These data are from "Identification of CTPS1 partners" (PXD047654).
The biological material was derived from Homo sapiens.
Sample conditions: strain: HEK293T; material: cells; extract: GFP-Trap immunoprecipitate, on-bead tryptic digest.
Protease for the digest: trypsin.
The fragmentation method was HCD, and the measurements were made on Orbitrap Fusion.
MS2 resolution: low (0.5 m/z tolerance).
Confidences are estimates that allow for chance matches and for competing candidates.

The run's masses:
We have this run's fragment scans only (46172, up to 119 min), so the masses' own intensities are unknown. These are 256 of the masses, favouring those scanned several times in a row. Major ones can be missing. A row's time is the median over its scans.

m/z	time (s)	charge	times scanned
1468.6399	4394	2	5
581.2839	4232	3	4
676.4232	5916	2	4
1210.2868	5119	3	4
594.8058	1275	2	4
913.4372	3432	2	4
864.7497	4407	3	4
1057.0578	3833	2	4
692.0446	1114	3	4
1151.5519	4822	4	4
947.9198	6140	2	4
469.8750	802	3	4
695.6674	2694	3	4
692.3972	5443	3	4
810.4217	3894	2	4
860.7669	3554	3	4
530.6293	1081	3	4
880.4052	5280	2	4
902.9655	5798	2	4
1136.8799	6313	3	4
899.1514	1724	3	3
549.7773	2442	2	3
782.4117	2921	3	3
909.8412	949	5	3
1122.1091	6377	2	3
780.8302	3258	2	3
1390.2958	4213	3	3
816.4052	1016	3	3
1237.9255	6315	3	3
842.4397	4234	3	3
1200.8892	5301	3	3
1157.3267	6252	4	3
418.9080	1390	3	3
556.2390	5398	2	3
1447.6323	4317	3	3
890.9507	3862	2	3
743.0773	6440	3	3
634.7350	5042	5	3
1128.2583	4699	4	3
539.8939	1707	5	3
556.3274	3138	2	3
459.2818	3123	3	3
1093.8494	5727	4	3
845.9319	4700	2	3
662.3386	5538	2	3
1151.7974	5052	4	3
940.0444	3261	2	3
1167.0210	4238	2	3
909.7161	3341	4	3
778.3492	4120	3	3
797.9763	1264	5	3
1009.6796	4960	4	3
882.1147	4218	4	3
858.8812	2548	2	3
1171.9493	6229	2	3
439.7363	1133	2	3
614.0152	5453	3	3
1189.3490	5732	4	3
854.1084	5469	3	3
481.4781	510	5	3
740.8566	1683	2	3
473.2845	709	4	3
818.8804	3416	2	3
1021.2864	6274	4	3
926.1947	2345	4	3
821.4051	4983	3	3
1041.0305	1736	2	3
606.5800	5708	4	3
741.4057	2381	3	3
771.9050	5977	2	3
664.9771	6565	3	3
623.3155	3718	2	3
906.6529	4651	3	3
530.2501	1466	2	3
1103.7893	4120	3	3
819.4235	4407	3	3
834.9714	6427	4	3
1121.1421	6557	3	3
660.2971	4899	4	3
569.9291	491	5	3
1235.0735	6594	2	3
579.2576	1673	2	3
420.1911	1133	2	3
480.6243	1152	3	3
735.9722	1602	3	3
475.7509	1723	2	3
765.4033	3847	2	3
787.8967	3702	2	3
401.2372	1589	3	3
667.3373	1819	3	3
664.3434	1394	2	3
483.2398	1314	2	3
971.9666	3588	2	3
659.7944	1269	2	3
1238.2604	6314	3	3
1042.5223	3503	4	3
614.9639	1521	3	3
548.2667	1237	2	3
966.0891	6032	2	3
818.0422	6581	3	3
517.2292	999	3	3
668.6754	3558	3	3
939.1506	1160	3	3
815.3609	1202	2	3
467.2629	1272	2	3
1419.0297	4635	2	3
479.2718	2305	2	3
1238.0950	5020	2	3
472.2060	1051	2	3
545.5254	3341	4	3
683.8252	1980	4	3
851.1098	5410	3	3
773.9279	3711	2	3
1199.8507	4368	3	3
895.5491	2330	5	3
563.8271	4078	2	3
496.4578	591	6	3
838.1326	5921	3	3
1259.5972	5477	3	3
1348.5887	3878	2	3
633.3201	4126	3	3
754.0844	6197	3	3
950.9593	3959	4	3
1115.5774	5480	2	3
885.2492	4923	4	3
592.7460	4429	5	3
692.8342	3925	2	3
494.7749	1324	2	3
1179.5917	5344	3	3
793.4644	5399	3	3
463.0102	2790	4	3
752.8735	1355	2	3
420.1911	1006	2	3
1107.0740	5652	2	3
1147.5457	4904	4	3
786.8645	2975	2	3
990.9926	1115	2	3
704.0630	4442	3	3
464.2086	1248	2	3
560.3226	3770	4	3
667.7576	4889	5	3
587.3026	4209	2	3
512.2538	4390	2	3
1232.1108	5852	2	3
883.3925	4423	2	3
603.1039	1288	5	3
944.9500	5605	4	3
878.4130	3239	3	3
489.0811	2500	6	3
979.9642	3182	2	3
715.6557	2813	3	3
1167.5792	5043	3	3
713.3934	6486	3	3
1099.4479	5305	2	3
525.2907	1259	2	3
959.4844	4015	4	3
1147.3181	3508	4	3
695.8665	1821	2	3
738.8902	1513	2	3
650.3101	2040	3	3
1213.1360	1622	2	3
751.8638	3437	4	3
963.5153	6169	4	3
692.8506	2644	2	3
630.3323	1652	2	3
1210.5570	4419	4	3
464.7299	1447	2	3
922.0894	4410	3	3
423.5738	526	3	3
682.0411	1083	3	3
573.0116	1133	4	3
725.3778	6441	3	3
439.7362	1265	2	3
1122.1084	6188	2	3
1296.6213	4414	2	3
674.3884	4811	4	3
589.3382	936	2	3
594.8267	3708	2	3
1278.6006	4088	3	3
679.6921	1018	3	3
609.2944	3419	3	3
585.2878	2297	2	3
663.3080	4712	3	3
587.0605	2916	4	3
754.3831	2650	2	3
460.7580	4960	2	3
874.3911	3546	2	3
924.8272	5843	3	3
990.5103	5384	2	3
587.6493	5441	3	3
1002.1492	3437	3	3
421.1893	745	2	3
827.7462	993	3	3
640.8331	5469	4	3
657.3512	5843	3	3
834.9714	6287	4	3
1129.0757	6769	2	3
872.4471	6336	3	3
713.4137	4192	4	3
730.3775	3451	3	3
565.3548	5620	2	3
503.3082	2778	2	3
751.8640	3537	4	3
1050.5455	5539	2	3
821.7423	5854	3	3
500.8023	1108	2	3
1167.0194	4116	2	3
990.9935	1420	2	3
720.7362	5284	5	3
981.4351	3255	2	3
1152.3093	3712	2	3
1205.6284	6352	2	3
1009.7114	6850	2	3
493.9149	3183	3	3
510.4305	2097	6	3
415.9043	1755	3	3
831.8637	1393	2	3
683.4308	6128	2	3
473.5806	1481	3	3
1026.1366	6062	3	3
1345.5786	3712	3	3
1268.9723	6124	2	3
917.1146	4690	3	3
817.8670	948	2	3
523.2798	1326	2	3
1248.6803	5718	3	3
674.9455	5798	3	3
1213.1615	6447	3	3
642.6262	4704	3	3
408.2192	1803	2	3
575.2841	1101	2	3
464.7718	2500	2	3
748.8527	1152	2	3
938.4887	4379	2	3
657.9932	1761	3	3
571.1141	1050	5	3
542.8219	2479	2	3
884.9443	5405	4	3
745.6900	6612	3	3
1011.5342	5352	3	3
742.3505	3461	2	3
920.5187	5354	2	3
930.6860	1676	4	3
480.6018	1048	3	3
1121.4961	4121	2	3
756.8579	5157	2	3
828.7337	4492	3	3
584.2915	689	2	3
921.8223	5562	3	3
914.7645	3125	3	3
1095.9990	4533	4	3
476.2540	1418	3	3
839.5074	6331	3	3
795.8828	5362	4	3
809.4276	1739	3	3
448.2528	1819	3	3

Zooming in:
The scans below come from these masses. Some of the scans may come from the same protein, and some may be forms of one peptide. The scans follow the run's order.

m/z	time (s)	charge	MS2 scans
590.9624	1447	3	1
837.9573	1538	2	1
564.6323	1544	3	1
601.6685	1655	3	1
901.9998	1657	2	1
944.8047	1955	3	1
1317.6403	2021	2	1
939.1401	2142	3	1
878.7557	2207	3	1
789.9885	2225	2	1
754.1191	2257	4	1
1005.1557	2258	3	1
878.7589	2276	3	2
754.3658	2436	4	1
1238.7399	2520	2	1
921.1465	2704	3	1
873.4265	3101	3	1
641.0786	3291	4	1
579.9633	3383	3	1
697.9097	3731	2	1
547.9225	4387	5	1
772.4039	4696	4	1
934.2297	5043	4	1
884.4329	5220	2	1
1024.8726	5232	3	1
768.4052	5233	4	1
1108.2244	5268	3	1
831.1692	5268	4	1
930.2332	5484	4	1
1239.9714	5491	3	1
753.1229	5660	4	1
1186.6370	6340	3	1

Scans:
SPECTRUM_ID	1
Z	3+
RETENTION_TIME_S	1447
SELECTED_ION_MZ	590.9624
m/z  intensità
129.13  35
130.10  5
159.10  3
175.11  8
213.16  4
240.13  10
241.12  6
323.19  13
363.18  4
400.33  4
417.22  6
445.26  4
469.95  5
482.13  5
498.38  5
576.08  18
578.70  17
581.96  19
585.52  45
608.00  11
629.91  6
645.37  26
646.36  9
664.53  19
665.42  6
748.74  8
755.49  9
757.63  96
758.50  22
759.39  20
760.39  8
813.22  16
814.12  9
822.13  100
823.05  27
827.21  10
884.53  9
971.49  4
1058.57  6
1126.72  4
Possible sequences:
1) KEWLRSPDNPMNQR, 0.99
Explained peaks: 822.13 [y_13++] | 757.63 [y_12++] | 645.37 [y_5+] | 664.53 [y_11++] | 813.22 [y_13-H2O++ or y_13-NH3++] | 323.19 [y_5++] | 608.00 [y_10++] | 240.13 [b_2-H2O+] | 646.36 [y_5+ M+1] | 175.11 [y_1+] | 417.22 [y_3+] | 1058.57 [y_9+] | 971.49 [y_8+] | 1126.72 [b_9+] | 159.10 [imm W]

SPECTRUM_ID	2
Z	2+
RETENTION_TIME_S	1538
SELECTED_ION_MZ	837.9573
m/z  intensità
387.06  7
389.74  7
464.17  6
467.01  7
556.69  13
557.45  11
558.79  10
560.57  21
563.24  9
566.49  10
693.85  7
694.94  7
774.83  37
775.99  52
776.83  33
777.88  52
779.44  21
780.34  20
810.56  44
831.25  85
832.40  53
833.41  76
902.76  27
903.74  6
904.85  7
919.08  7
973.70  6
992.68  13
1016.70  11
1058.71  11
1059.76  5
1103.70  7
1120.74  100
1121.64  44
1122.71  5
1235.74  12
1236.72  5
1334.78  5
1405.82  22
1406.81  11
Possible sequences:
1) LRAVDFAERHGYIK, 0.99
Explained peaks: 1120.74 [y_9+] | 1121.64 [y_9+ M+1] | 902.76 [y_7+] | 1405.82 [y_12+] | 1235.74 [y_10+] | 1406.81 [y_12+ M+1] | 1058.71 [b_9+] | 1103.70 [y_9-NH3+] | 903.74 [y_7+ M+1] | 973.70 [y_8+] | 1334.78 [y_11+] | 1236.72 [y_10+ M+1] | 1059.76 [b_9+ M+1]

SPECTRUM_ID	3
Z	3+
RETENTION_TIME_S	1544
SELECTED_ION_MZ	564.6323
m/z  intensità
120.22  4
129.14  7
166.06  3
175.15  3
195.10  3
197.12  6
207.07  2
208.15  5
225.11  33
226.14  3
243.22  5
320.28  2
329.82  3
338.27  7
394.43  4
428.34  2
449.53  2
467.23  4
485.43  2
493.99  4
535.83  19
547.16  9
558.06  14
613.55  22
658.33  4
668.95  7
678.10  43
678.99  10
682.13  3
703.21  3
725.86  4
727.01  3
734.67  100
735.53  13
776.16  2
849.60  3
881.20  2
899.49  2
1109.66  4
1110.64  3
Possible sequences:
1) SHLEVPLEENVNRR, 0.99
Explained peaks: 734.67 [y_12++] | 678.10 [y_11++] | 225.11 [b_2+] | 613.55 [y_10++] | 535.83 [y_13+++] | 338.27 [b_3+] | 668.95 [y_11-H2O++] | 197.12 [a_2+] | 394.43 [y_6++] | 658.33 [y_5+] | 467.23 [b_4+] | 1109.66 [y_9-NH3+] | 329.82 [y_5++] | 175.15 [y_1+] | 1110.64 [y_9-NH3+ M+1] | 166.06 [y_2++] | 428.34 [y_3-NH3+] | 899.49 [y_7-NH3+] | 207.07 [b_2-H2O+] | 320.28 [b_3-H2O+]

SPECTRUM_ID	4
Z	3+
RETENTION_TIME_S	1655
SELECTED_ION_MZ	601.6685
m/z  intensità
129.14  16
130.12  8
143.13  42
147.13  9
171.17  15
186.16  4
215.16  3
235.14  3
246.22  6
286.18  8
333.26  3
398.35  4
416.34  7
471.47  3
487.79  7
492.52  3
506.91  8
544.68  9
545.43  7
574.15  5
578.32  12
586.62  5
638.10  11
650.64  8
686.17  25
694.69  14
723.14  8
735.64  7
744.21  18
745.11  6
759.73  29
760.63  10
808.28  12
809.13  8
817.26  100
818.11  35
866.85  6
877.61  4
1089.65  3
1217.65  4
Possible sequences:
1) AVDFAERHGYIKGIVK, 0.99
Explained peaks: 817.26 [y_14++] | 143.13 [a_2+] | 759.73 [y_13++] | 686.17 [y_12++] | 129.14 [y_1-H2O+] | 171.17 [b_2+] | 694.69 [b_12++] | 578.32 [y_15+++] | 808.28 [y_14-H2O++ or y_14-NH3++] | 147.13 [y_1+] | 650.64 [y_11++] | 723.14 [b_13++] | 506.91 [y_13+++] | 286.18 [b_3+] | 416.34 [y_4+] | 866.85 [y_15++] | 246.22 [y_2+] | 877.61 [y_8+] | 398.35 [y_4-H2O+] | 492.52 [b_9++]

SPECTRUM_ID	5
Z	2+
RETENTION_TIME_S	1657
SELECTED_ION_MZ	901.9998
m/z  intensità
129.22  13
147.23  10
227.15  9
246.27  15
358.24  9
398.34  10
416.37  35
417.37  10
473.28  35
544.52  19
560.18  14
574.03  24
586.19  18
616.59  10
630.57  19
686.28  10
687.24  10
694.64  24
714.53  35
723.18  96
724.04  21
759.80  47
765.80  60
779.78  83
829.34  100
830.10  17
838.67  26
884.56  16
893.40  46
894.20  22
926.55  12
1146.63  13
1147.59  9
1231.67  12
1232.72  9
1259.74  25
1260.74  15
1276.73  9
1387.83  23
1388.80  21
Same neutral mass as scan 4, at another charge and at about the same time. Shared peaks include scan 4's b_12++, b_13++, y_1+, y_2+, y_4+, y_12++ and y_13++.
Possible sequences:
1) AVDFAERHGYIKGIVK, 0.99
Explained peaks: 829.34 [b_15++] | 723.18 [b_13++] | 779.78 [b_14++] | 759.80 [y_13++] | 893.40 [p-H2O++] | 416.37 [y_4+] | 1259.74 [b_11+] | 694.64 [b_12++] | 574.03 [b_10++] | 1387.83 [b_12+] | 1388.80 [b_12+ M+1] | 544.52 [y_5+] | 630.57 [b_11++] | 586.19 [y_10++] | 246.27 [y_2+] | 1260.74 [b_11+ M+1] | 1146.63 [b_10+] | 129.22 [y_1-H2O+] | 926.55 [b_8+] | 398.34 [y_4-H2O+] | 686.28 [y_12++] | 417.37 [y_4+ M+1] | 147.23 [y_1+] | 1147.59 [b_10+ M+1]

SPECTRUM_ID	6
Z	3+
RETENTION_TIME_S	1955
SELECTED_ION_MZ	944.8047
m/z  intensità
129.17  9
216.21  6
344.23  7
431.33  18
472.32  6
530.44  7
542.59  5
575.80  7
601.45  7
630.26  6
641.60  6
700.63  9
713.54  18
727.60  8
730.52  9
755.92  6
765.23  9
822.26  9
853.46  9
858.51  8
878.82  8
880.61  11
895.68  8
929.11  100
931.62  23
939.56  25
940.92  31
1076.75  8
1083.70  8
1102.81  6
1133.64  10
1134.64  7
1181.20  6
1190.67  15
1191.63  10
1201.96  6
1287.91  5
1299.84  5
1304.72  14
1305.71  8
Possible sequences:
1) SKQKPMNVGLSETQNGGMSQEAVGNIK, 0.99
Explained peaks: 431.33 [y_4+] | 713.54 [y_7-NH3+] | 1190.67 [y_12+] | 1304.72 [y_13+] | 1133.64 [y_11+] | 1191.63 [y_12+ M+1] | 730.52 [y_7+] | 822.26 [b_15++] | 129.17 [y_1-H2O+] | 765.23 [b_14++] | 700.63 [b_6+ or b_13++] | 1076.75 [y_10+] | 878.82 [b_17++] | 858.51 [y_8+] | 1083.70 [b_10+] | 1305.71 [y_13+ M+1] | 895.68 [b_8-H2O+] | 344.23 [b_3+] | 601.45 [y_6+] | 530.44 [y_5+] | 1134.64 [y_11+ M+1] | 472.32 [b_4+] | 216.21 [b_2+] | 1201.96 [b_23++] | 1181.20 [y_23++] | 755.92 [b_14-H2O++] | 1299.84 [b_12+]

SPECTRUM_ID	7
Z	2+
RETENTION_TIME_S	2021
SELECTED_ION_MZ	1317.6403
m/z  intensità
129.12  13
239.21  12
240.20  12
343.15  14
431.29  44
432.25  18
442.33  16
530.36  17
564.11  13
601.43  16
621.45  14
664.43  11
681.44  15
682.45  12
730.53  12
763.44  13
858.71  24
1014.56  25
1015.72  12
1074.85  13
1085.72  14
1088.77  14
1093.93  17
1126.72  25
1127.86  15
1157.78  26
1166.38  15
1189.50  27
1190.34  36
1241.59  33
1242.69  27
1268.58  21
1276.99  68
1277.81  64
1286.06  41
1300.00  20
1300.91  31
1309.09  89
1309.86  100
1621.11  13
Possible sequences:
1) QKPMNVGLSETQNGGM[+15.9949]SQEAVGNIK selected as M+1, 0.50
2) QKPM[+15.9949]NVGLSETQNGGMSQEAVGNIK selected as M+1, 0.35
The peaks do not settle the modification site.
Explained peaks, assuming the first: 1309.09 [p-NH3++] | 431.29 [y_4+] | 1189.50 [y_12-NH3+ or y_23++] | 1157.78 [a_11+] | 858.71 [y_8+] | 530.36 [y_5+] | 601.43 [y_6+] | 681.44 [b_6-NH3+] | 129.12 [y_1-H2O+] | 240.20 [b_2-NH3+] | 239.21 [b_2-H2O+] | 730.53 [y_7+]

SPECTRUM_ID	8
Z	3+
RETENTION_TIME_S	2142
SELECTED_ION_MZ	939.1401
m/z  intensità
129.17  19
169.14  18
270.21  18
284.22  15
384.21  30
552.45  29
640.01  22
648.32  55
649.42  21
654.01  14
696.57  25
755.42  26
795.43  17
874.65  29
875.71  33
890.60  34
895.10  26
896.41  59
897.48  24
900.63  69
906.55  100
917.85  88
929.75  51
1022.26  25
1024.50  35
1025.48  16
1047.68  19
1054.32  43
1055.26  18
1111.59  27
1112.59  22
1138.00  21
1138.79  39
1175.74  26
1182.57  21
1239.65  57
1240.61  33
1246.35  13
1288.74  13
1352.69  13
Possible sequences:
1) GVPATNPAPGKGTGSGLIGASGATM[+15.9949]PTDTSK selected as M+1, 0.90
Explained peaks: 896.41 [y_8+] | 1239.65 [y_13+] | 648.32 [y_6+] | 1054.32 [y_23++] | 1024.50 [y_10+] | 1111.59 [y_11+] | 897.48 [y_8+ M+1] | 1112.59 [y_11+ M+1] | 1138.00 [y_25++] | 1182.57 [y_12+] | 649.42 [y_6+ M+1] | 129.17 [a_2+ or y_1-H2O+] | 1047.68 [b_12+] | 795.43 [y_7+] | 1025.48 [y_10+ M+1] | 1352.69 [y_14+]

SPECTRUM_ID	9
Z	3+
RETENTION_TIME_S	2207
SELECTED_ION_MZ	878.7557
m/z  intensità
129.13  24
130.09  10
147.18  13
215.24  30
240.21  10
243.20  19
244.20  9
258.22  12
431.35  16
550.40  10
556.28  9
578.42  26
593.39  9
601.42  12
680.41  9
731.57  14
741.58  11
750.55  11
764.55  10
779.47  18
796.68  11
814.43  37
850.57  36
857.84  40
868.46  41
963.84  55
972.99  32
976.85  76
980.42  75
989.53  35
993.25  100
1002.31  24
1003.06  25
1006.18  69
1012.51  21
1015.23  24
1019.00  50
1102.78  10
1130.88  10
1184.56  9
Possible sequences:
1) QKPMNVGLSETQNGGM[+15.9949]SQ[+0.9840]EAVGNIK, 0.25
2) QKPM[+15.9949]NVGLSETQN[+0.9840]GGMSQEAVGNIK, 0.25
3) QKPM[+15.9949]N[+0.9840]VGLSETQNGGMSQEAVGNIK, 0.15
4) QKPM[+15.9949]NVGLSETQNGGMSQ[+0.9840]EAVGNIK, 0.05
The peaks do not settle the modification site.
Explained peaks, assuming the first: 868.46 [b_8+] | 850.57 [b_8-H2O+] | 129.13 [y_1-H2O+ or b_2++] | 243.20 [b_4++ or y_2-NH3+] | 431.35 [y_4+] | 147.18 [y_1+] | 601.42 [y_6+] | 1102.78 [b_21++] | 1130.88 [b_22++] | 240.21 [b_2-NH3+] | 593.39 [b_11++] | 680.41 [b_6-H2O+]

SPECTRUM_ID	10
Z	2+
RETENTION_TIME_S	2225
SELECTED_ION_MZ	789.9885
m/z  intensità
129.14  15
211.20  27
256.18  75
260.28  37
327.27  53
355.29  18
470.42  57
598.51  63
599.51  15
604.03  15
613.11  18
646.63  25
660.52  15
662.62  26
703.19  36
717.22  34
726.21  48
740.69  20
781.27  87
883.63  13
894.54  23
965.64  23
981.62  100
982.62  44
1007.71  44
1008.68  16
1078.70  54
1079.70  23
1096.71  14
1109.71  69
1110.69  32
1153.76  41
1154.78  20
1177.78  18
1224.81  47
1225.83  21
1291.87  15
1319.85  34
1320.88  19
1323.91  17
Possible sequences:
1) VGVVAGGGRIDKPILK, 0.99
Explained peaks: 981.62 [b_11+] | 781.27 [p-H2O++] | 256.18 [b_3+] | 1109.71 [b_12+] | 598.51 [y_5+] | 470.42 [y_4+] | 327.27 [a_4+] | 1224.81 [y_12+] | 1153.76 [y_11+] | 260.28 [y_2+] | 717.22 [b_15++] | 1319.85 [b_14+] | 1110.69 [b_12+ M+1] | 662.62 [y_13++] | 965.64 [y_8-NH3+] | 1225.83 [y_12+ M+1] | 740.69 [y_15++] | 1154.78 [y_11+ M+1] | 1320.88 [b_14+ M+1] | 355.29 [b_4+] | 613.11 [y_12++] | 1323.91 [y_13+] | 660.52 [b_14++] | 129.14 [a_2+ or y_1-H2O+] | 599.51 [y_5+ M+1] | 1291.87 [a_14+] | 604.03 [b_13++ or y_12-H2O++] | 1096.71 [y_10+]

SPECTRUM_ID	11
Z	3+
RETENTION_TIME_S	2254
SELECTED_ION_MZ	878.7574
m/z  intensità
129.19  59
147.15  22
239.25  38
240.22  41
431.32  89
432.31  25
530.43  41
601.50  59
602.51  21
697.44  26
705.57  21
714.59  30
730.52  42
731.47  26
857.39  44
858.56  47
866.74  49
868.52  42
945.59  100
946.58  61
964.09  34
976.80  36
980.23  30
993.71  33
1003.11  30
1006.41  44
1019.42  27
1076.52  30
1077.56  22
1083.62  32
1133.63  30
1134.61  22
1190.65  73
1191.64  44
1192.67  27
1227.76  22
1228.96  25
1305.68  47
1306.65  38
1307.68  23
Against scan 6, the neutral mass is about 198.14 Da lighter. Shared peaks include scan 6's y_4+, y_5+, y_6+, y_7+, y_8+, y_10+, y_11+ and y_12+.
Possible sequences:
1) QKPM[+15.9949]NVGLSETQN[+0.9840]GGMSQEAVGNIK, 0.85
Explained peaks: 945.59 [y_9+] | 431.32 [y_4+] | 1190.65 [y_12+] | 946.58 [y_9+ M+1] | 129.19 [y_1-H2O+ or b_2++] | 601.50 [y_6+] | 1305.68 [y_13+] | 858.56 [y_8+] | 1191.64 [y_12+ M+1] | 730.52 [y_7+] | 240.22 [b_2-NH3+] | 530.43 [y_5+] | 239.25 [b_2-H2O+] | 1306.65 [y_13+ M+1] | 1083.62 [b_10-NH3+] | 1076.52 [y_10+] | 1133.63 [y_11+] | 697.44 [b_6-NH3+] | 731.47 [y_7+ M+1] | 432.31 [y_4+ M+1] | 1077.56 [y_10+ M+1] | 147.15 [y_1+] | 1134.61 [y_11+ M+1] | 602.51 [y_6+ M+1]

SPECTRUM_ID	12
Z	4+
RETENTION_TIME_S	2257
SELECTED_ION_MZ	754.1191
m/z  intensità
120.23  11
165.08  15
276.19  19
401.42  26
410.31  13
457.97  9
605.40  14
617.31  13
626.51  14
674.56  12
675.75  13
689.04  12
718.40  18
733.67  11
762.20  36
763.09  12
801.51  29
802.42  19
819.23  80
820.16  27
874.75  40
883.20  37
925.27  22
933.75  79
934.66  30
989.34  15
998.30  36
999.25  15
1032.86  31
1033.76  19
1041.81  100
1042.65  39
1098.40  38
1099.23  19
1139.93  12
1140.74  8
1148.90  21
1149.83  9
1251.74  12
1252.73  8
Possible sequences:
1) FQGASNLTLSETQNGDVSEETMGSRKVK, 0.99
Explained peaks: 1041.81 [y_19++] | 819.23 [y_15++] | 933.75 [y_17++] | 1098.40 [y_20++] | 883.20 [y_16++] | 998.30 [y_18++] | 762.20 [y_14++] | 801.51 [b_8-H2O+] | 1148.90 [y_21++] | 276.19 [b_2+] | 718.40 [b_7+] | 605.40 [b_6+] | 626.51 [y_11++] | 617.31 [y_5+] | 410.31 [b_8++] | 674.56 [y_6+] | 1251.74 [y_11+] | 733.67 [y_13++] | 120.23 [imm F] | 1252.73 [y_11+ M+1]

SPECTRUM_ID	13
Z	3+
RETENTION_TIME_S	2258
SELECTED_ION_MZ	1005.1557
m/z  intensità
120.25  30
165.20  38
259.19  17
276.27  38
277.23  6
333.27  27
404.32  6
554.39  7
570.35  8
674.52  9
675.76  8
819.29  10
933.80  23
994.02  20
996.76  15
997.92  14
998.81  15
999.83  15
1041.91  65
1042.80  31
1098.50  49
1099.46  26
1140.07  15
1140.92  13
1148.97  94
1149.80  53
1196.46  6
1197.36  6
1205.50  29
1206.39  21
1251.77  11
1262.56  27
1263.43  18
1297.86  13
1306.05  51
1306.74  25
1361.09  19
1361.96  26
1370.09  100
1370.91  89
The same neutral mass as scan 12, in a different charge state and at about the same time. Shared peaks include scan 12's b_2+, y_6+, y_11+, y_15++, y_17++, y_19++, y_20++ and y_21++.
Possible sequences:
1) FQGASNLTLSETQNGDVSEETMGSRKVK, 0.90
Explained peaks: 1370.09 [y_26++] | 1148.97 [y_21++] | 1041.91 [y_19++] | 1306.05 [y_24++] | 1098.50 [y_20++] | 276.27 [b_2+] | 120.25 [imm F] | 1205.50 [y_22++] | 333.27 [b_3+] | 1262.56 [y_23++] | 933.80 [y_17++] | 259.19 [b_2-NH3+] | 1251.77 [y_11+] | 819.29 [y_15++] | 674.52 [y_6+] | 404.32 [b_4+] | 1196.46 [y_22-H2O++]

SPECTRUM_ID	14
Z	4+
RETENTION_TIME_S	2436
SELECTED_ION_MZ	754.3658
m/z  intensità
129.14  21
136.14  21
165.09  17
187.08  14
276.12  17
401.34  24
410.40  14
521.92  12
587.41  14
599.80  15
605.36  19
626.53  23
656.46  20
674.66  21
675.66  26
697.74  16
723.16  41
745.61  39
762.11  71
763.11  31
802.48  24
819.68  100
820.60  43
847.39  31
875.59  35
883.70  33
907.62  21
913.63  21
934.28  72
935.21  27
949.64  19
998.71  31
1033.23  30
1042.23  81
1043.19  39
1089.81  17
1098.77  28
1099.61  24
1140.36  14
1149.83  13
Relative to scan 12, this peptide measures about 0.99 Da heavier. The peaks in common include scan 12's y_6+, y_11++, y_14++, y_15++, y_16++, y_18++, y_19++ and y_20++.
Possible sequences:
1) FQGASNLTLSETQN[+0.9840]GDVSEETMGSRKVK, 0.70
2) FQGASNLTLSETQ[+0.9840]NGDVSEETMGSRKVK, 0.10
The peaks do not settle the modification site.
Explained peaks, assuming the first: 819.68 [y_15++] | 1042.23 [y_19++] | 934.28 [y_17++] | 762.11 [y_14++] | 883.70 [y_16++] | 998.71 [y_18++] | 1098.77 [y_20++] | 802.48 [b_8-NH3+] | 626.53 [y_11++] | 129.14 [y_1-H2O+] | 674.66 [y_6+] | 656.46 [y_6-H2O+] | 605.36 [b_6+] | 276.12 [b_2+] | 410.40 [b_8++]

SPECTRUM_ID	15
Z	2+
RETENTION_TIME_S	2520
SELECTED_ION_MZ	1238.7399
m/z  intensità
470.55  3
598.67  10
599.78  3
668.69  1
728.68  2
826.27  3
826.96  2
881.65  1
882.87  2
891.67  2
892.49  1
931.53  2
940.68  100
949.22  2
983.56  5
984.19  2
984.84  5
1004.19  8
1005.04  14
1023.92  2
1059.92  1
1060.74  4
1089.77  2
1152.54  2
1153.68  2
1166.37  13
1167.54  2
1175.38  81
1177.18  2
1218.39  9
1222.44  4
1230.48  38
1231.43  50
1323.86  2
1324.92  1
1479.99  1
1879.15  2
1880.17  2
Compared with scan 10, this peptide measures about 897.50 Da heavier. Recurring here: that scan's y_4+ and y_5+. Moved by the same mass: scan 10's b_11+ to 1879.15 (b_20+ here).
Possible sequences:
1) VISSANRAVVGVVAGGGRIDKPILK, 0.90
Explained peaks: 598.67 [y_5+] | 1004.19 [b_21++] | 599.78 [y_5+ M+1] | 826.27 [b_18++] | 470.55 [y_4+] | 1880.17 [b_20+ M+1] | 728.68 [b_7+] | 1879.15 [b_20+] | 881.65 [b_9-NH3+]

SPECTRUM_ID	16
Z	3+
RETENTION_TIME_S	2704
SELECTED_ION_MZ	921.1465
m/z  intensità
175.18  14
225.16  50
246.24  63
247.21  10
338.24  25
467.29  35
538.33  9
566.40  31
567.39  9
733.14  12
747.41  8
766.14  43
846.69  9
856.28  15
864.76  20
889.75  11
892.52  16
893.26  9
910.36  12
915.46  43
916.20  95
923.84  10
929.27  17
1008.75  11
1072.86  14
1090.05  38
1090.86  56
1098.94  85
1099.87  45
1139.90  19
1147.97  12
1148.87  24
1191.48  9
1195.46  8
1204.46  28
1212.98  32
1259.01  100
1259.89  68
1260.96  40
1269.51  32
Relative to scan 3, this peptide measures about 1069.54 Da heavier. Shared peaks include scan 3's b_2+, b_3+, b_4+ and y_1+. Moved by the same mass, divided by the ion's charge: scan 3's y_5++ to 864.76 (y_15++ here), y_6++ to 929.27 (y_16++ here), y_10++ to 1147.97 (y_20++ here), y_11++ to 1212.98 (y_21++ here), y_12++ to 1269.51 (y_22++ here).
Possible sequences:
1) SHLEVPLEENVNRRVLEEGSVEAR, 0.90
Explained peaks: 1259.01 [b_22++] | 1098.94 [y_19++] | 246.24 [y_2+] | 225.16 [b_2+] | 766.14 [y_20+++] | 915.46 [p-H2O+++] | 467.29 [b_4+] | 1269.51 [y_22++] | 1212.98 [y_21++] | 566.40 [b_5+] | 338.24 [b_3+] | 864.76 [y_15++] | 929.27 [y_16++] | 892.52 [y_23+++] | 1072.86 [b_18++] | 175.18 [y_1+] | 733.14 [y_19+++] | 1147.97 [y_20++] | 567.39 [b_5+ M+1] | 846.69 [y_22+++] | 538.33 [a_5+] | 747.41 [y_7+]

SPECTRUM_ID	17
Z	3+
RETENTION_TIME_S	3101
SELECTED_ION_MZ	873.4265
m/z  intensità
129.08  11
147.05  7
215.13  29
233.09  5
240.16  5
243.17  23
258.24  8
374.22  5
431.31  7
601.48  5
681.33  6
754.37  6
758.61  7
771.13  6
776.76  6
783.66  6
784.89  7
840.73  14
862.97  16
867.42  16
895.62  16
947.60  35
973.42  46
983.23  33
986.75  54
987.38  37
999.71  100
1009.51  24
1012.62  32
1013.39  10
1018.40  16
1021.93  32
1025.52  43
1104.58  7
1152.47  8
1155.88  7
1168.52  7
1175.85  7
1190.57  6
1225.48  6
Possible sequences:
1) QKPMNVGLSETQN[+0.9840]GGMSQEAVGNIK, 0.40
2) QKPMNVGLSETQNGGMSQEAVGNIK selected as M+1, 0.10
Explained peaks, assuming the first: 1009.51 [b_19++] | 243.17 [b_4++ or y_2-NH3+] | 129.08 [y_1-H2O+ or b_2++] | 431.31 [y_4+] | 1168.52 [b_11-NH3+] | 147.05 [y_1+] | 1190.57 [y_12+] | 681.33 [b_6-NH3+] | 374.22 [y_3+] | 240.16 [b_2-NH3+] | 601.48 [y_6+]

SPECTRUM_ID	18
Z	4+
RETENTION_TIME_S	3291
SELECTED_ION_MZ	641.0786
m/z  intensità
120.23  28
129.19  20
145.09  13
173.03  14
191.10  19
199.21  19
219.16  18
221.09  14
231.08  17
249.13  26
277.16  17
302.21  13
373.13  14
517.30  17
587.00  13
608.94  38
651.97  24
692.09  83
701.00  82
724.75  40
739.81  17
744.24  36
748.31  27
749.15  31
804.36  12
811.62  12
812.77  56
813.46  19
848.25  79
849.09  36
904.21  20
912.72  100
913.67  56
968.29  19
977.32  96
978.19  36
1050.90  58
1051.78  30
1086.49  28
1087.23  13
Possible sequences:
1) AAFTAFEEAQLPRLKQENPNMR, 0.90
Explained peaks: 912.72 [y_15++] | 977.32 [y_16++] | 692.09 [y_11++] | 701.00 [y_17+++] | 848.25 [y_14++] | 1050.90 [y_17++] | 812.77 [y_13++] | 724.75 [y_18+++] | 608.94 [y_15+++] | 120.23 [imm F] | 1086.49 [y_18++] | 748.31 [y_12++] | 651.97 [y_16+++] | 517.30 [y_4+] | 373.13 [b_4-H2O+]

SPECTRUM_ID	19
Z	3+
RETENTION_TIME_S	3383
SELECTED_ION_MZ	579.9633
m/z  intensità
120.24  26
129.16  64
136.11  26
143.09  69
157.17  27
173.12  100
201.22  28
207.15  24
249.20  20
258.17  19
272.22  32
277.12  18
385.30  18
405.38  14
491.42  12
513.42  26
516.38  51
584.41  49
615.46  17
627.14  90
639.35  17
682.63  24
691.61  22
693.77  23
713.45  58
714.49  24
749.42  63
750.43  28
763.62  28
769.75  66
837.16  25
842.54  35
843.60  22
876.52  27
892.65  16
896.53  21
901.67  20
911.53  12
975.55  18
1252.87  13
Possible sequences:
1) MRAAFTAFEEAQLPR, 0.99
Explained peaks: 749.42 [b_7+] | 713.45 [y_6+] | 584.41 [y_5+] | 842.54 [y_7+] | 272.22 [y_2+] | 750.43 [b_7+ M+1] | 157.17 [y_1-H2O+] | 120.24 [imm F] | 513.42 [y_4+ or b_9++] | 714.49 [y_6+ M+1] | 843.60 [y_7+ M+1] | 896.53 [b_8+] | 385.30 [y_3+]

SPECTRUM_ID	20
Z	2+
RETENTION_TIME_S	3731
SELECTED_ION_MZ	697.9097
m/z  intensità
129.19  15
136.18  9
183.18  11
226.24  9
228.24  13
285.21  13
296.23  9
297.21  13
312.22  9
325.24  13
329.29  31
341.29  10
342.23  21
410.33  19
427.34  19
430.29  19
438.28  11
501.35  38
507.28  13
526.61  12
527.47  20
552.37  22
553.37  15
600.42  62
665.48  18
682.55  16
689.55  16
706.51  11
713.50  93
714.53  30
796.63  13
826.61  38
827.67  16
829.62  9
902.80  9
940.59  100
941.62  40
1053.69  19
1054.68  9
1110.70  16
Possible sequences:
1) LGNGINIIVATPGR, 0.99
Explained peaks: 940.59 [y_9+] | 713.50 [y_7+] | 600.42 [y_6+] | 941.62 [y_9+ M+1] | 501.35 [y_5+] | 826.61 [y_8+] | 329.29 [y_3+] | 714.53 [y_7+ M+1] | 552.37 [b_6-NH3+] | 342.23 [b_4+] | 527.47 [y_10++] | 427.34 [a_5+] | 430.29 [y_4+] | 1053.69 [y_10+] | 665.48 [b_7-NH3+] | 682.55 [b_7+] | 1110.70 [y_11+] | 827.67 [y_8+ M+1] | 285.21 [b_3+] | 325.24 [b_4-NH3+] | 438.28 [b_5-NH3+] | 1054.68 [y_10+ M+1] | 312.22 [y_3-NH3+]

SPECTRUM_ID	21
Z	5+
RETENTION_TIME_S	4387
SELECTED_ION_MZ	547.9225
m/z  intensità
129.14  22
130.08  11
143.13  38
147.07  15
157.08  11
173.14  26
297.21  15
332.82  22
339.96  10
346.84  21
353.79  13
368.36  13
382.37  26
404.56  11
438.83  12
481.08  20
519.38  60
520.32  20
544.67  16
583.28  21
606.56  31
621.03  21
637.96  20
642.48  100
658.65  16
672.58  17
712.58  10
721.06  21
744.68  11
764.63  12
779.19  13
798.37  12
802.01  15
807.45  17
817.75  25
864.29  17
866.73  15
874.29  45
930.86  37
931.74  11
Possible sequences:
1) GLNGRGHALLILRPEELGFLRYLK, 0.90
Explained peaks: 874.29 [y_14++] | 143.13 [a_2+] | 930.86 [y_15++] | 382.37 [b_8++] | 817.75 [y_13++] | 129.14 [y_1-H2O+] | 621.03 [y_15+++] | 583.28 [y_14+++] | 346.84 [b_7++ or y_5++] | 864.29 [b_16++] | 544.67 [p-H2O^5] | 658.65 [y_16+++] | 147.07 [y_1+] | 438.83 [b_9++]

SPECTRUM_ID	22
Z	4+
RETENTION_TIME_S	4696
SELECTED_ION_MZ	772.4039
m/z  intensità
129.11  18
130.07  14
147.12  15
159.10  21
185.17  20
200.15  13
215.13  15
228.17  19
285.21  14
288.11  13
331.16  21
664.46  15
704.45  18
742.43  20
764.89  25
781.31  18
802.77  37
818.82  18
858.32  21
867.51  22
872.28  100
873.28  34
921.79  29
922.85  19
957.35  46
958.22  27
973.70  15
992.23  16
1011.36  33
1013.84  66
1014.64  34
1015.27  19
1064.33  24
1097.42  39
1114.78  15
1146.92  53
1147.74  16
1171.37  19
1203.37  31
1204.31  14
Possible sequences:
1) LGNGINIIVATPGRLLDHM[+15.9949]QNTPGFMYK, 0.75
2) LGNGINIIVATPGRLLDHMQNTPGFM[+15.9949]YK, 0.10
The peaks do not settle the modification site.
Explained peaks, assuming the first: 1146.92 [y_20++] | 957.35 [y_8+] | 1097.42 [y_19++] | 1011.36 [y_17++] | 1203.37 [y_21++] | 958.22 [y_8+ M+1] | 764.89 [y_20+++] | 742.43 [y_6+] | 129.11 [y_1-H2O+] | 664.46 [b_7-H2O+] | 147.12 [y_1+] | 285.21 [b_3+]

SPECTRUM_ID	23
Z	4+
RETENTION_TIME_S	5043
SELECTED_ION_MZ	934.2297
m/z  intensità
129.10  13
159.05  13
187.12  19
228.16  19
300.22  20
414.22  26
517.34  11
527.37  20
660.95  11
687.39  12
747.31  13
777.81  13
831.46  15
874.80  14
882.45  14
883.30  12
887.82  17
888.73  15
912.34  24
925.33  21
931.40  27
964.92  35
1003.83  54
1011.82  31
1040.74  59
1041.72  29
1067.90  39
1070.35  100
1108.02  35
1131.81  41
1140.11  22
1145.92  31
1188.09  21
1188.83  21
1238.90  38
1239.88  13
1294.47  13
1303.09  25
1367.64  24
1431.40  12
Possible sequences:
1) DALNLAQM[+15.9949]QEQTLQLEQQSKLKEYEAAVEQLK, 0.99
Explained peaks: 1070.35 [y_27+++] | 1003.83 [y_25+++] | 1131.81 [y_19++] | 1067.90 [y_18++] | 1238.90 [y_21++] | 1108.02 [y_28+++] | 1145.92 [y_29+++] | 414.22 [b_4+] | 1303.09 [y_22++] | 1367.64 [y_23++] | 1188.09 [y_20++] | 527.37 [b_5+] | 300.22 [b_3+] | 187.12 [b_2+] | 882.45 [y_15++] | 159.05 [a_2+] | 129.10 [y_1-H2O+] | 687.39 [y_6+] | 1431.40 [y_24++] | 517.34 [y_4+]

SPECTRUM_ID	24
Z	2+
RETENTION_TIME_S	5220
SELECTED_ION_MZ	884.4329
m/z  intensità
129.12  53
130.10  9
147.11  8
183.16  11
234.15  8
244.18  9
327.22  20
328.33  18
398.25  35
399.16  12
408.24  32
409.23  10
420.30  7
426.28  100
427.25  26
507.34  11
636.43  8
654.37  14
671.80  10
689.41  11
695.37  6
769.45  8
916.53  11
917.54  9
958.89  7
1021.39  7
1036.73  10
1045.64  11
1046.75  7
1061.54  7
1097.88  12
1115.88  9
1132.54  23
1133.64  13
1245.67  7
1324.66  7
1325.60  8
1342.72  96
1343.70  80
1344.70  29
Possible sequences:
1) [-17.0265]-QSKVPLSEFDFSWSK, 0.99
Explained peaks: 426.28 [b_4+] | 1342.72 [y_11+] | 1343.70 [y_11+ M+1] | 129.12 [y_1-H2O+] | 398.25 [a_4+] | 408.24 [b_4-H2O+] | 427.25 [b_4+ M+1] | 1132.54 [y_9+] | 327.22 [b_3+] | 654.37 [y_5+] | 1133.64 [y_9+ M+1] | 916.53 [y_7+] | 1045.64 [y_8+] | 507.34 [y_4+] | 671.80 [y_11++] | 769.45 [y_6+] | 234.15 [y_2+] | 636.43 [b_6+] | 1325.60 [y_11-NH3+] | 147.11 [y_1+] | 1046.75 [y_8+ M+1] | 1245.67 [y_10+] | 1324.66 [y_11-H2O+] | 420.30 [y_3+] | 695.37 [a_7+]

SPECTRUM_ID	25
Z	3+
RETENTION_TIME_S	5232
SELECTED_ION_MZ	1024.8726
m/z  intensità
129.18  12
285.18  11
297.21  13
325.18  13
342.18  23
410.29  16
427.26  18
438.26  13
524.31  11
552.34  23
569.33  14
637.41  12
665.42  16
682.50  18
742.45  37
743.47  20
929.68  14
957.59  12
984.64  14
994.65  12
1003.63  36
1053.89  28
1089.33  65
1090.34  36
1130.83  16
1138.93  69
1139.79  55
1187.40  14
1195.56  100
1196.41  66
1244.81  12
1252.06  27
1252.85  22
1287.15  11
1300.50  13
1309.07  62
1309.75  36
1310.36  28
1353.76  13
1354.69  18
Possible sequences:
1) LGNGINIIVATPGRLLDHMQ[+0.9840]NTPGFMYK selected as M+1, 0.45
2) LGNGINIIVATPGRLLDHMQN[+0.9840]TPGFMYK selected as M+1, 0.30
3) LGNGINIIVATPGRLLDHMQNTPGFMYK selected as M+2, 0.10
Either deamidation, or the instrument picked a heavier isotope.
Explained peaks, assuming the first: 1195.56 [y_21++] | 1138.93 [y_20++] | 1089.33 [y_19++] | 1309.07 [y_23++] | 742.45 [y_6+] | 1003.63 [y_17++] | 1252.06 [y_22++] | 552.34 [b_6-NH3+] | 342.18 [b_4+] | 743.47 [y_6+ M+1] | 682.50 [b_7+] | 1354.69 [y_11+] | 427.26 [a_5+] | 665.42 [b_7-NH3+] | 569.33 [b_6+] | 984.64 [b_19-H2O++] | 438.26 [b_5-NH3+] | 325.18 [b_4-NH3+] | 994.65 [y_17-H2O++] | 129.18 [y_1-H2O+] | 637.41 [y_16+++] | 957.59 [y_8+] | 285.18 [b_3+]

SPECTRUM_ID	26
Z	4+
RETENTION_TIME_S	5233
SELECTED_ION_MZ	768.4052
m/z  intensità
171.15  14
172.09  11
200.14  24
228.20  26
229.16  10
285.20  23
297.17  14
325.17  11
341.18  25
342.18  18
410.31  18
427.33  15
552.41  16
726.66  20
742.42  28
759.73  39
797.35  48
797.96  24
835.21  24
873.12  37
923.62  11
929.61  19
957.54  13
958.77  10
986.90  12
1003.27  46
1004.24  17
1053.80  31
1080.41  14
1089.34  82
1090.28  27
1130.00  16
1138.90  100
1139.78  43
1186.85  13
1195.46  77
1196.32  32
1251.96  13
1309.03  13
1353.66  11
Possible sequences:
1) LGNGINIIVATPGRLLDHMQNTPGFMYK, 0.99
Explained peaks: 1138.90 [y_20++] | 1089.34 [y_19++] | 1195.46 [y_21++] | 797.35 [y_21+++] | 1003.27 [y_17++] | 759.73 [y_20+++] | 873.12 [y_23+++] | 1053.80 [y_18++] | 742.42 [y_6+] | 228.20 [b_5++] | 835.21 [y_22+++] | 285.20 [b_3+] | 726.66 [y_19+++] | 929.61 [y_25+++] | 552.41 [b_6-NH3+] | 427.33 [a_5+] | 171.15 [b_2+] | 1309.03 [y_23++] | 957.54 [y_8+] | 1251.96 [y_22++] | 986.90 [y_27+++] | 325.17 [b_4-NH3+] | 1353.66 [y_11+]

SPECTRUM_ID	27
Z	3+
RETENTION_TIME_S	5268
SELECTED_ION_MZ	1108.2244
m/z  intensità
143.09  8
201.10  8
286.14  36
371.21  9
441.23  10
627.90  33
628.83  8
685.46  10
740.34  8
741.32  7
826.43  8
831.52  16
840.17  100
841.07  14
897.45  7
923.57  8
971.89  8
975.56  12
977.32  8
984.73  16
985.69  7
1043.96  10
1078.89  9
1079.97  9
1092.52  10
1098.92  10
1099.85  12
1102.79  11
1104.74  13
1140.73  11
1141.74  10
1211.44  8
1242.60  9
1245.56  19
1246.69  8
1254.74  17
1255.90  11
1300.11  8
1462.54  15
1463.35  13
Possible sequences:
1) GLDIPEVDWIVQYDPPDDPKEYIHRVGR selected as M+1, 0.90
Explained peaks: 840.17 [y_14++] | 286.14 [b_3+] | 627.90 [y_10++] | 1254.74 [y_10+] | 1462.54 [y_24++] | 975.56 [y_24+++] | 1255.90 [y_10+ M+1] | 685.46 [y_11++] | 1092.52 [y_18++] | 1242.60 [y_20++] | 371.21 [a_4+] | 143.09 [a_2+] | 1211.44 [b_21++] | 1300.11 [y_21++] | 977.32 [b_17++] | 897.45 [y_15++]

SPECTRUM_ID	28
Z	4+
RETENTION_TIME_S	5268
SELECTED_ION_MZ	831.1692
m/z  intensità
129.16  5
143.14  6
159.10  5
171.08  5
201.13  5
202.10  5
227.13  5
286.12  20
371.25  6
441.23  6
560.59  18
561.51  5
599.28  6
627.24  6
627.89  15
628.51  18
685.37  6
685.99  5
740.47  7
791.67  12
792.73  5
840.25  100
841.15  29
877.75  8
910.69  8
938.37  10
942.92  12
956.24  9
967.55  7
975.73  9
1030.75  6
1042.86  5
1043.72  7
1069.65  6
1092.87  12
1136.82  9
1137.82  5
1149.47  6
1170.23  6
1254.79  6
Possible sequences:
1) GLDIPEVDWIVQYDPPDDPKEYIHRVGR, 0.90
Explained peaks: 840.25 [y_14++] | 286.12 [b_3+] | 560.59 [y_14+++] | 627.89 [y_10++] | 791.67 [y_13++] | 942.92 [y_23+++] | 1092.87 [y_18++] | 910.69 [b_16-H2O++] | 1254.79 [y_10+] | 685.37 [y_11++] | 371.25 [a_4+] | 143.14 [a_2+] | 1149.47 [y_19++] | 171.08 [b_2+] | 159.10 [imm W]

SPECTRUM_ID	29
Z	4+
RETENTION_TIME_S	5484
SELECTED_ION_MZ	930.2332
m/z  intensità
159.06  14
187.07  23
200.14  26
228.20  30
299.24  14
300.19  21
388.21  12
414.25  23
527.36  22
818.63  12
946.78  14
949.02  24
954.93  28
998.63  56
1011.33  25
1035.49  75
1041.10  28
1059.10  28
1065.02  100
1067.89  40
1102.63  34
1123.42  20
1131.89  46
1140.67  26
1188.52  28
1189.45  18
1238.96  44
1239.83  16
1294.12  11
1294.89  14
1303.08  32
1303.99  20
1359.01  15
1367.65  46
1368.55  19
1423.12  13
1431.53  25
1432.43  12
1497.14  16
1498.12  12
Against scan 23, this peptide measures about 15.99 Da lighter. Shared peaks include that scan's b_5+, y_18++, y_19++, y_20++, y_21++, y_22++, y_23++ and y_24++. Shifted by that mass, divided by the ion's charge: that scan's y_25+++ to 998.63, y_27+++ to 1065.02, y_28+++ to 1102.63.
Possible sequences:
1) DALNLAQMQEQTLQLEQQSKLKEYEAAVEQLK, 0.99
Explained peaks: 1065.02 [y_27+++] | 998.63 [y_25+++] | 1367.65 [y_23++] | 1131.89 [y_19++] | 1238.96 [y_21++] | 1067.89 [y_18++] | 1102.63 [y_28+++] | 1303.08 [y_22++] | 1188.52 [y_20++] | 954.93 [y_24+++] | 1041.10 [y_26+++] | 1140.67 [b_20-H2O++ or y_29+++] | 1431.53 [y_24++] | 1011.33 [y_17++ or b_26+++] | 187.07 [b_2+] | 414.25 [b_4+] | 527.36 [b_5+] | 300.19 [b_3+] | 1497.14 [y_25++] | 946.78 [y_16++] | 159.06 [a_2+] | 818.63 [y_14++] | 388.21 [y_3+]

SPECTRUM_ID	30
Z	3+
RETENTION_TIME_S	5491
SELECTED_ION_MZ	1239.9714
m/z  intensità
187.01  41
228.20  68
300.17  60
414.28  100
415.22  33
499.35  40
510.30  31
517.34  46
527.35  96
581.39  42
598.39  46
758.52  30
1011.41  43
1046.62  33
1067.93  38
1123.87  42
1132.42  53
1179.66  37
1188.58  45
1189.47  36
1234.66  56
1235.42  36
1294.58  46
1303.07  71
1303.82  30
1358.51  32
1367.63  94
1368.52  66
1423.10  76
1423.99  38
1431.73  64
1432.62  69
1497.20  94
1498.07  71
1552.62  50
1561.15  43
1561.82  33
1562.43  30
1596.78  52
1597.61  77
Same neutral mass as scan 29, in a different charge state and at about the same time. Recurring here: scan 29's b_3+, b_4+, b_5+, y_20++, y_22++, y_23++, y_24++ and y_25++.
Possible sequences:
1) DALNLAQMQEQTLQLEQQSKLKEYEAAVEQLK, 0.90
Explained peaks: 414.28 [b_4+] | 527.35 [b_5+] | 1497.20 [y_25++] | 1367.63 [y_23++] | 1303.07 [y_22++] | 1431.73 [y_24++] | 300.17 [b_3+] | 1596.78 [y_27++] | 517.34 [y_4+] | 598.39 [b_6+] | 1188.58 [y_20++] | 1011.41 [y_17++ or b_26+++] | 1561.15 [y_26++] | 581.39 [b_6-NH3+] | 187.01 [b_2+] | 499.35 [y_4-H2O+ or a_5+] | 1067.93 [y_18++ or b_28+++] | 1179.66 [y_10+] | 415.22 [b_4+ M+1] | 510.30 [b_5-NH3+] | 758.52 [y_7+]

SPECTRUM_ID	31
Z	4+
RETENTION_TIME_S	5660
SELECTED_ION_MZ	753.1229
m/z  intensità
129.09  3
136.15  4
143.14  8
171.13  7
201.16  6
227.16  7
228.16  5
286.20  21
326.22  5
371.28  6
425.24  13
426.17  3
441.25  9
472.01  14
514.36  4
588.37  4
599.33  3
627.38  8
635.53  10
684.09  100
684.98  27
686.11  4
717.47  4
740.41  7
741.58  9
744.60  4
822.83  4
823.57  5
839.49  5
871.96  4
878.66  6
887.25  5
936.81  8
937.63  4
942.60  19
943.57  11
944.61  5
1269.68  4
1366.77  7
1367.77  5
Compared with scan 28, the neutral mass is about 312.19 Da lighter. The peaks in common include that scan's b_2+ and b_3+. Moved by the same mass, divided by the ion's charge: that scan's y_10+ to 942.60 (y_7+ here), y_10++ to 472.01 (y_7++ here), y_13++ to 635.53 (y_10++ here).
Possible sequences:
1) GLDIPEVDWIVQYDPPDDPKEYIHR, 0.99
Explained peaks: 286.20 [b_3+] | 942.60 [y_7+] | 472.01 [y_7++] | 425.24 [y_3+] | 943.57 [y_7+ M+1] | 635.53 [y_10++] | 741.58 [y_12++] | 143.14 [a_2+] | 171.13 [b_2+] | 1366.77 [y_11+] | 371.28 [a_4+] | 1367.77 [y_11+ M+1] | 887.25 [y_14++] | 839.49 [b_8+] | 136.15 [imm Y] | 588.37 [y_4+] | 1269.68 [y_10+] | 717.47 [y_5+] | 426.17 [y_3+ M+1]

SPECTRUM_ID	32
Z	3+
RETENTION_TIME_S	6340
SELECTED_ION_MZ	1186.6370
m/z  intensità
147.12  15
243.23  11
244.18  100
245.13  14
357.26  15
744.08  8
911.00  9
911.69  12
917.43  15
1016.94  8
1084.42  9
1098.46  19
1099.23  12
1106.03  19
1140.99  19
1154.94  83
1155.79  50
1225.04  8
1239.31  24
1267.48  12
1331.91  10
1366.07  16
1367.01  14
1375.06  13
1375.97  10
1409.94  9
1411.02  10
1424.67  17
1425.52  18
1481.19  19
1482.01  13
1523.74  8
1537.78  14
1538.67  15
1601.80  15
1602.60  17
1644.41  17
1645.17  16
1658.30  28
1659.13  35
Possible sequences:
1) LEAAEDIAYQLSRSRNITYLPAGQSVLLQLPQ, 0.90
Explained peaks: 244.18 [y_2+] | 1154.94 [b_20++] | 1658.30 [b_30++ or y_30++] | 1098.46 [b_19++] | 1106.03 [y_30+++ or b_30+++] | 1481.19 [b_27++] | 1424.67 [b_26++] | 147.12 [y_1+] | 1601.80 [b_29++] | 357.26 [y_3+] | 1537.78 [b_28++] | 1375.06 [b_25++] | 1267.48 [b_23++] | 243.23 [b_2+] | 1016.94 [b_18++]

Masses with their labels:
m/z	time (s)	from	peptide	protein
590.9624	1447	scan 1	KEWLRSPDNPMNQR	CCDC124
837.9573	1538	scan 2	LRAVDFAERHGYIK	RPL8
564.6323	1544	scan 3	SHLEVPLEENVNRR	CCDC124
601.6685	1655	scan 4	AVDFAERHGYIKGIVK	RPL8
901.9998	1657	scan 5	AVDFAERHGYIKGIVK	RPL8
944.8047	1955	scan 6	SKQKPMNVGLSETQNGGMSQEAVGNIK	DDX18
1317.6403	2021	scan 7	QKPMNVGLSETQNGGM[+15.9949]SQEAVGNIK selected as M+1 (site uncertain)	DDX18
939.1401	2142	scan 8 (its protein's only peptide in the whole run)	GVPATNPAPGKGTGSGLIGASGATM[+15.9949]PTDTSK selected as M+1	CBX2 (rests on one peptide)
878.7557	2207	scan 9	QKPMNVGLSETQNGGM[+15.9949]SQ[+0.9840]EAVGNIK (only a guess)	DDX18, if the peptide is right
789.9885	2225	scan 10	VGVVAGGGRIDKPILK	RPL8
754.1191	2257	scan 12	FQGASNLTLSETQNGDVSEETMGSRKVK	DDX18
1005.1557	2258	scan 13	FQGASNLTLSETQNGDVSEETMGSRKVK	DDX18
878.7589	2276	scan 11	QKPM[+15.9949]NVGLSETQN[+0.9840]GGMSQEAVGNIK	DDX18
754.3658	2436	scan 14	FQGASNLTLSETQN[+0.9840]GDVSEETMGSRKVK (uncertain)	DDX18, if the peptide is right
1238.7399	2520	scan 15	VISSANRAVVGVVAGGGRIDKPILK	RPL8
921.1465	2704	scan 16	SHLEVPLEENVNRRVLEEGSVEAR	CCDC124
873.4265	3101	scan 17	QKPMNVGLSETQN[+0.9840]GGMSQEAVGNIK (only a guess)	DDX18, if the peptide is right
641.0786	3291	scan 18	AAFTAFEEAQLPRLKQENPNMR	CCDC124
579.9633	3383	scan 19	MRAAFTAFEEAQLPR	CCDC124
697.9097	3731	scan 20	LGNGINIIVATPGR	DDX18
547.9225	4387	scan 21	GLNGRGHALLILRPEELGFLRYLK	DDX18
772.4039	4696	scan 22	LGNGINIIVATPGRLLDHM[+15.9949]QNTPGFMYK (site uncertain)	DDX18
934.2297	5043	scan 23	DALNLAQM[+15.9949]QEQTLQLEQQSKLKEYEAAVEQLK	ATAD3A
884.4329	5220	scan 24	[-17.0265]-QSKVPLSEFDFSWSK	DDX18
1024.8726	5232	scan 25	LGNGINIIVATPGRLLDHMQ[+0.9840]NTPGFMYK selected as M+1 (uncertain)	DDX18
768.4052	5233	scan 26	LGNGINIIVATPGRLLDHMQNTPGFMYK	DDX18
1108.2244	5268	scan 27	GLDIPEVDWIVQYDPPDDPKEYIHRVGR selected as M+1	DDX18
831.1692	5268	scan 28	GLDIPEVDWIVQYDPPDDPKEYIHRVGR	DDX18
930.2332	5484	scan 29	DALNLAQMQEQTLQLEQQSKLKEYEAAVEQLK	ATAD3A
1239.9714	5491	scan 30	DALNLAQMQEQTLQLEQQSKLKEYEAAVEQLK	ATAD3A
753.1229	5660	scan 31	GLDIPEVDWIVQYDPPDDPKEYIHR	DDX18
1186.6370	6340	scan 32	LEAAEDIAYQLSRSRNITYLPAGQSVLLQLPQ	PHB1

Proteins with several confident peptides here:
- Scans 1, 3, 16, 18 and 19: 5 peptides of Coiled-coil domain-containing protein 124 (CCDC124, Q96CT7). These scans cover residues 122-145, 169-192 and 202-215 of its 223 residues.
- Scans 2, 4, 5, 10 and 15: 4 peptides of Large ribosomal subunit protein uL2 (RPL8, P62917). These scans cover residues 29-46 and 157-181 of its 257 residues.
- Scans 6, 7, 11, 12, 13, 20, 21, 22, 24, 25, 26, 27, 28 and 31: 9 peptides of ATP-dependent RNA helicase DDX18 (DDX18, Q9NVP1). These scans cover residues 27-54, 56-82, 298-325, 488-515 and 519-557 of its 670 residues. Scans 9, 14 and 17 may belong here too.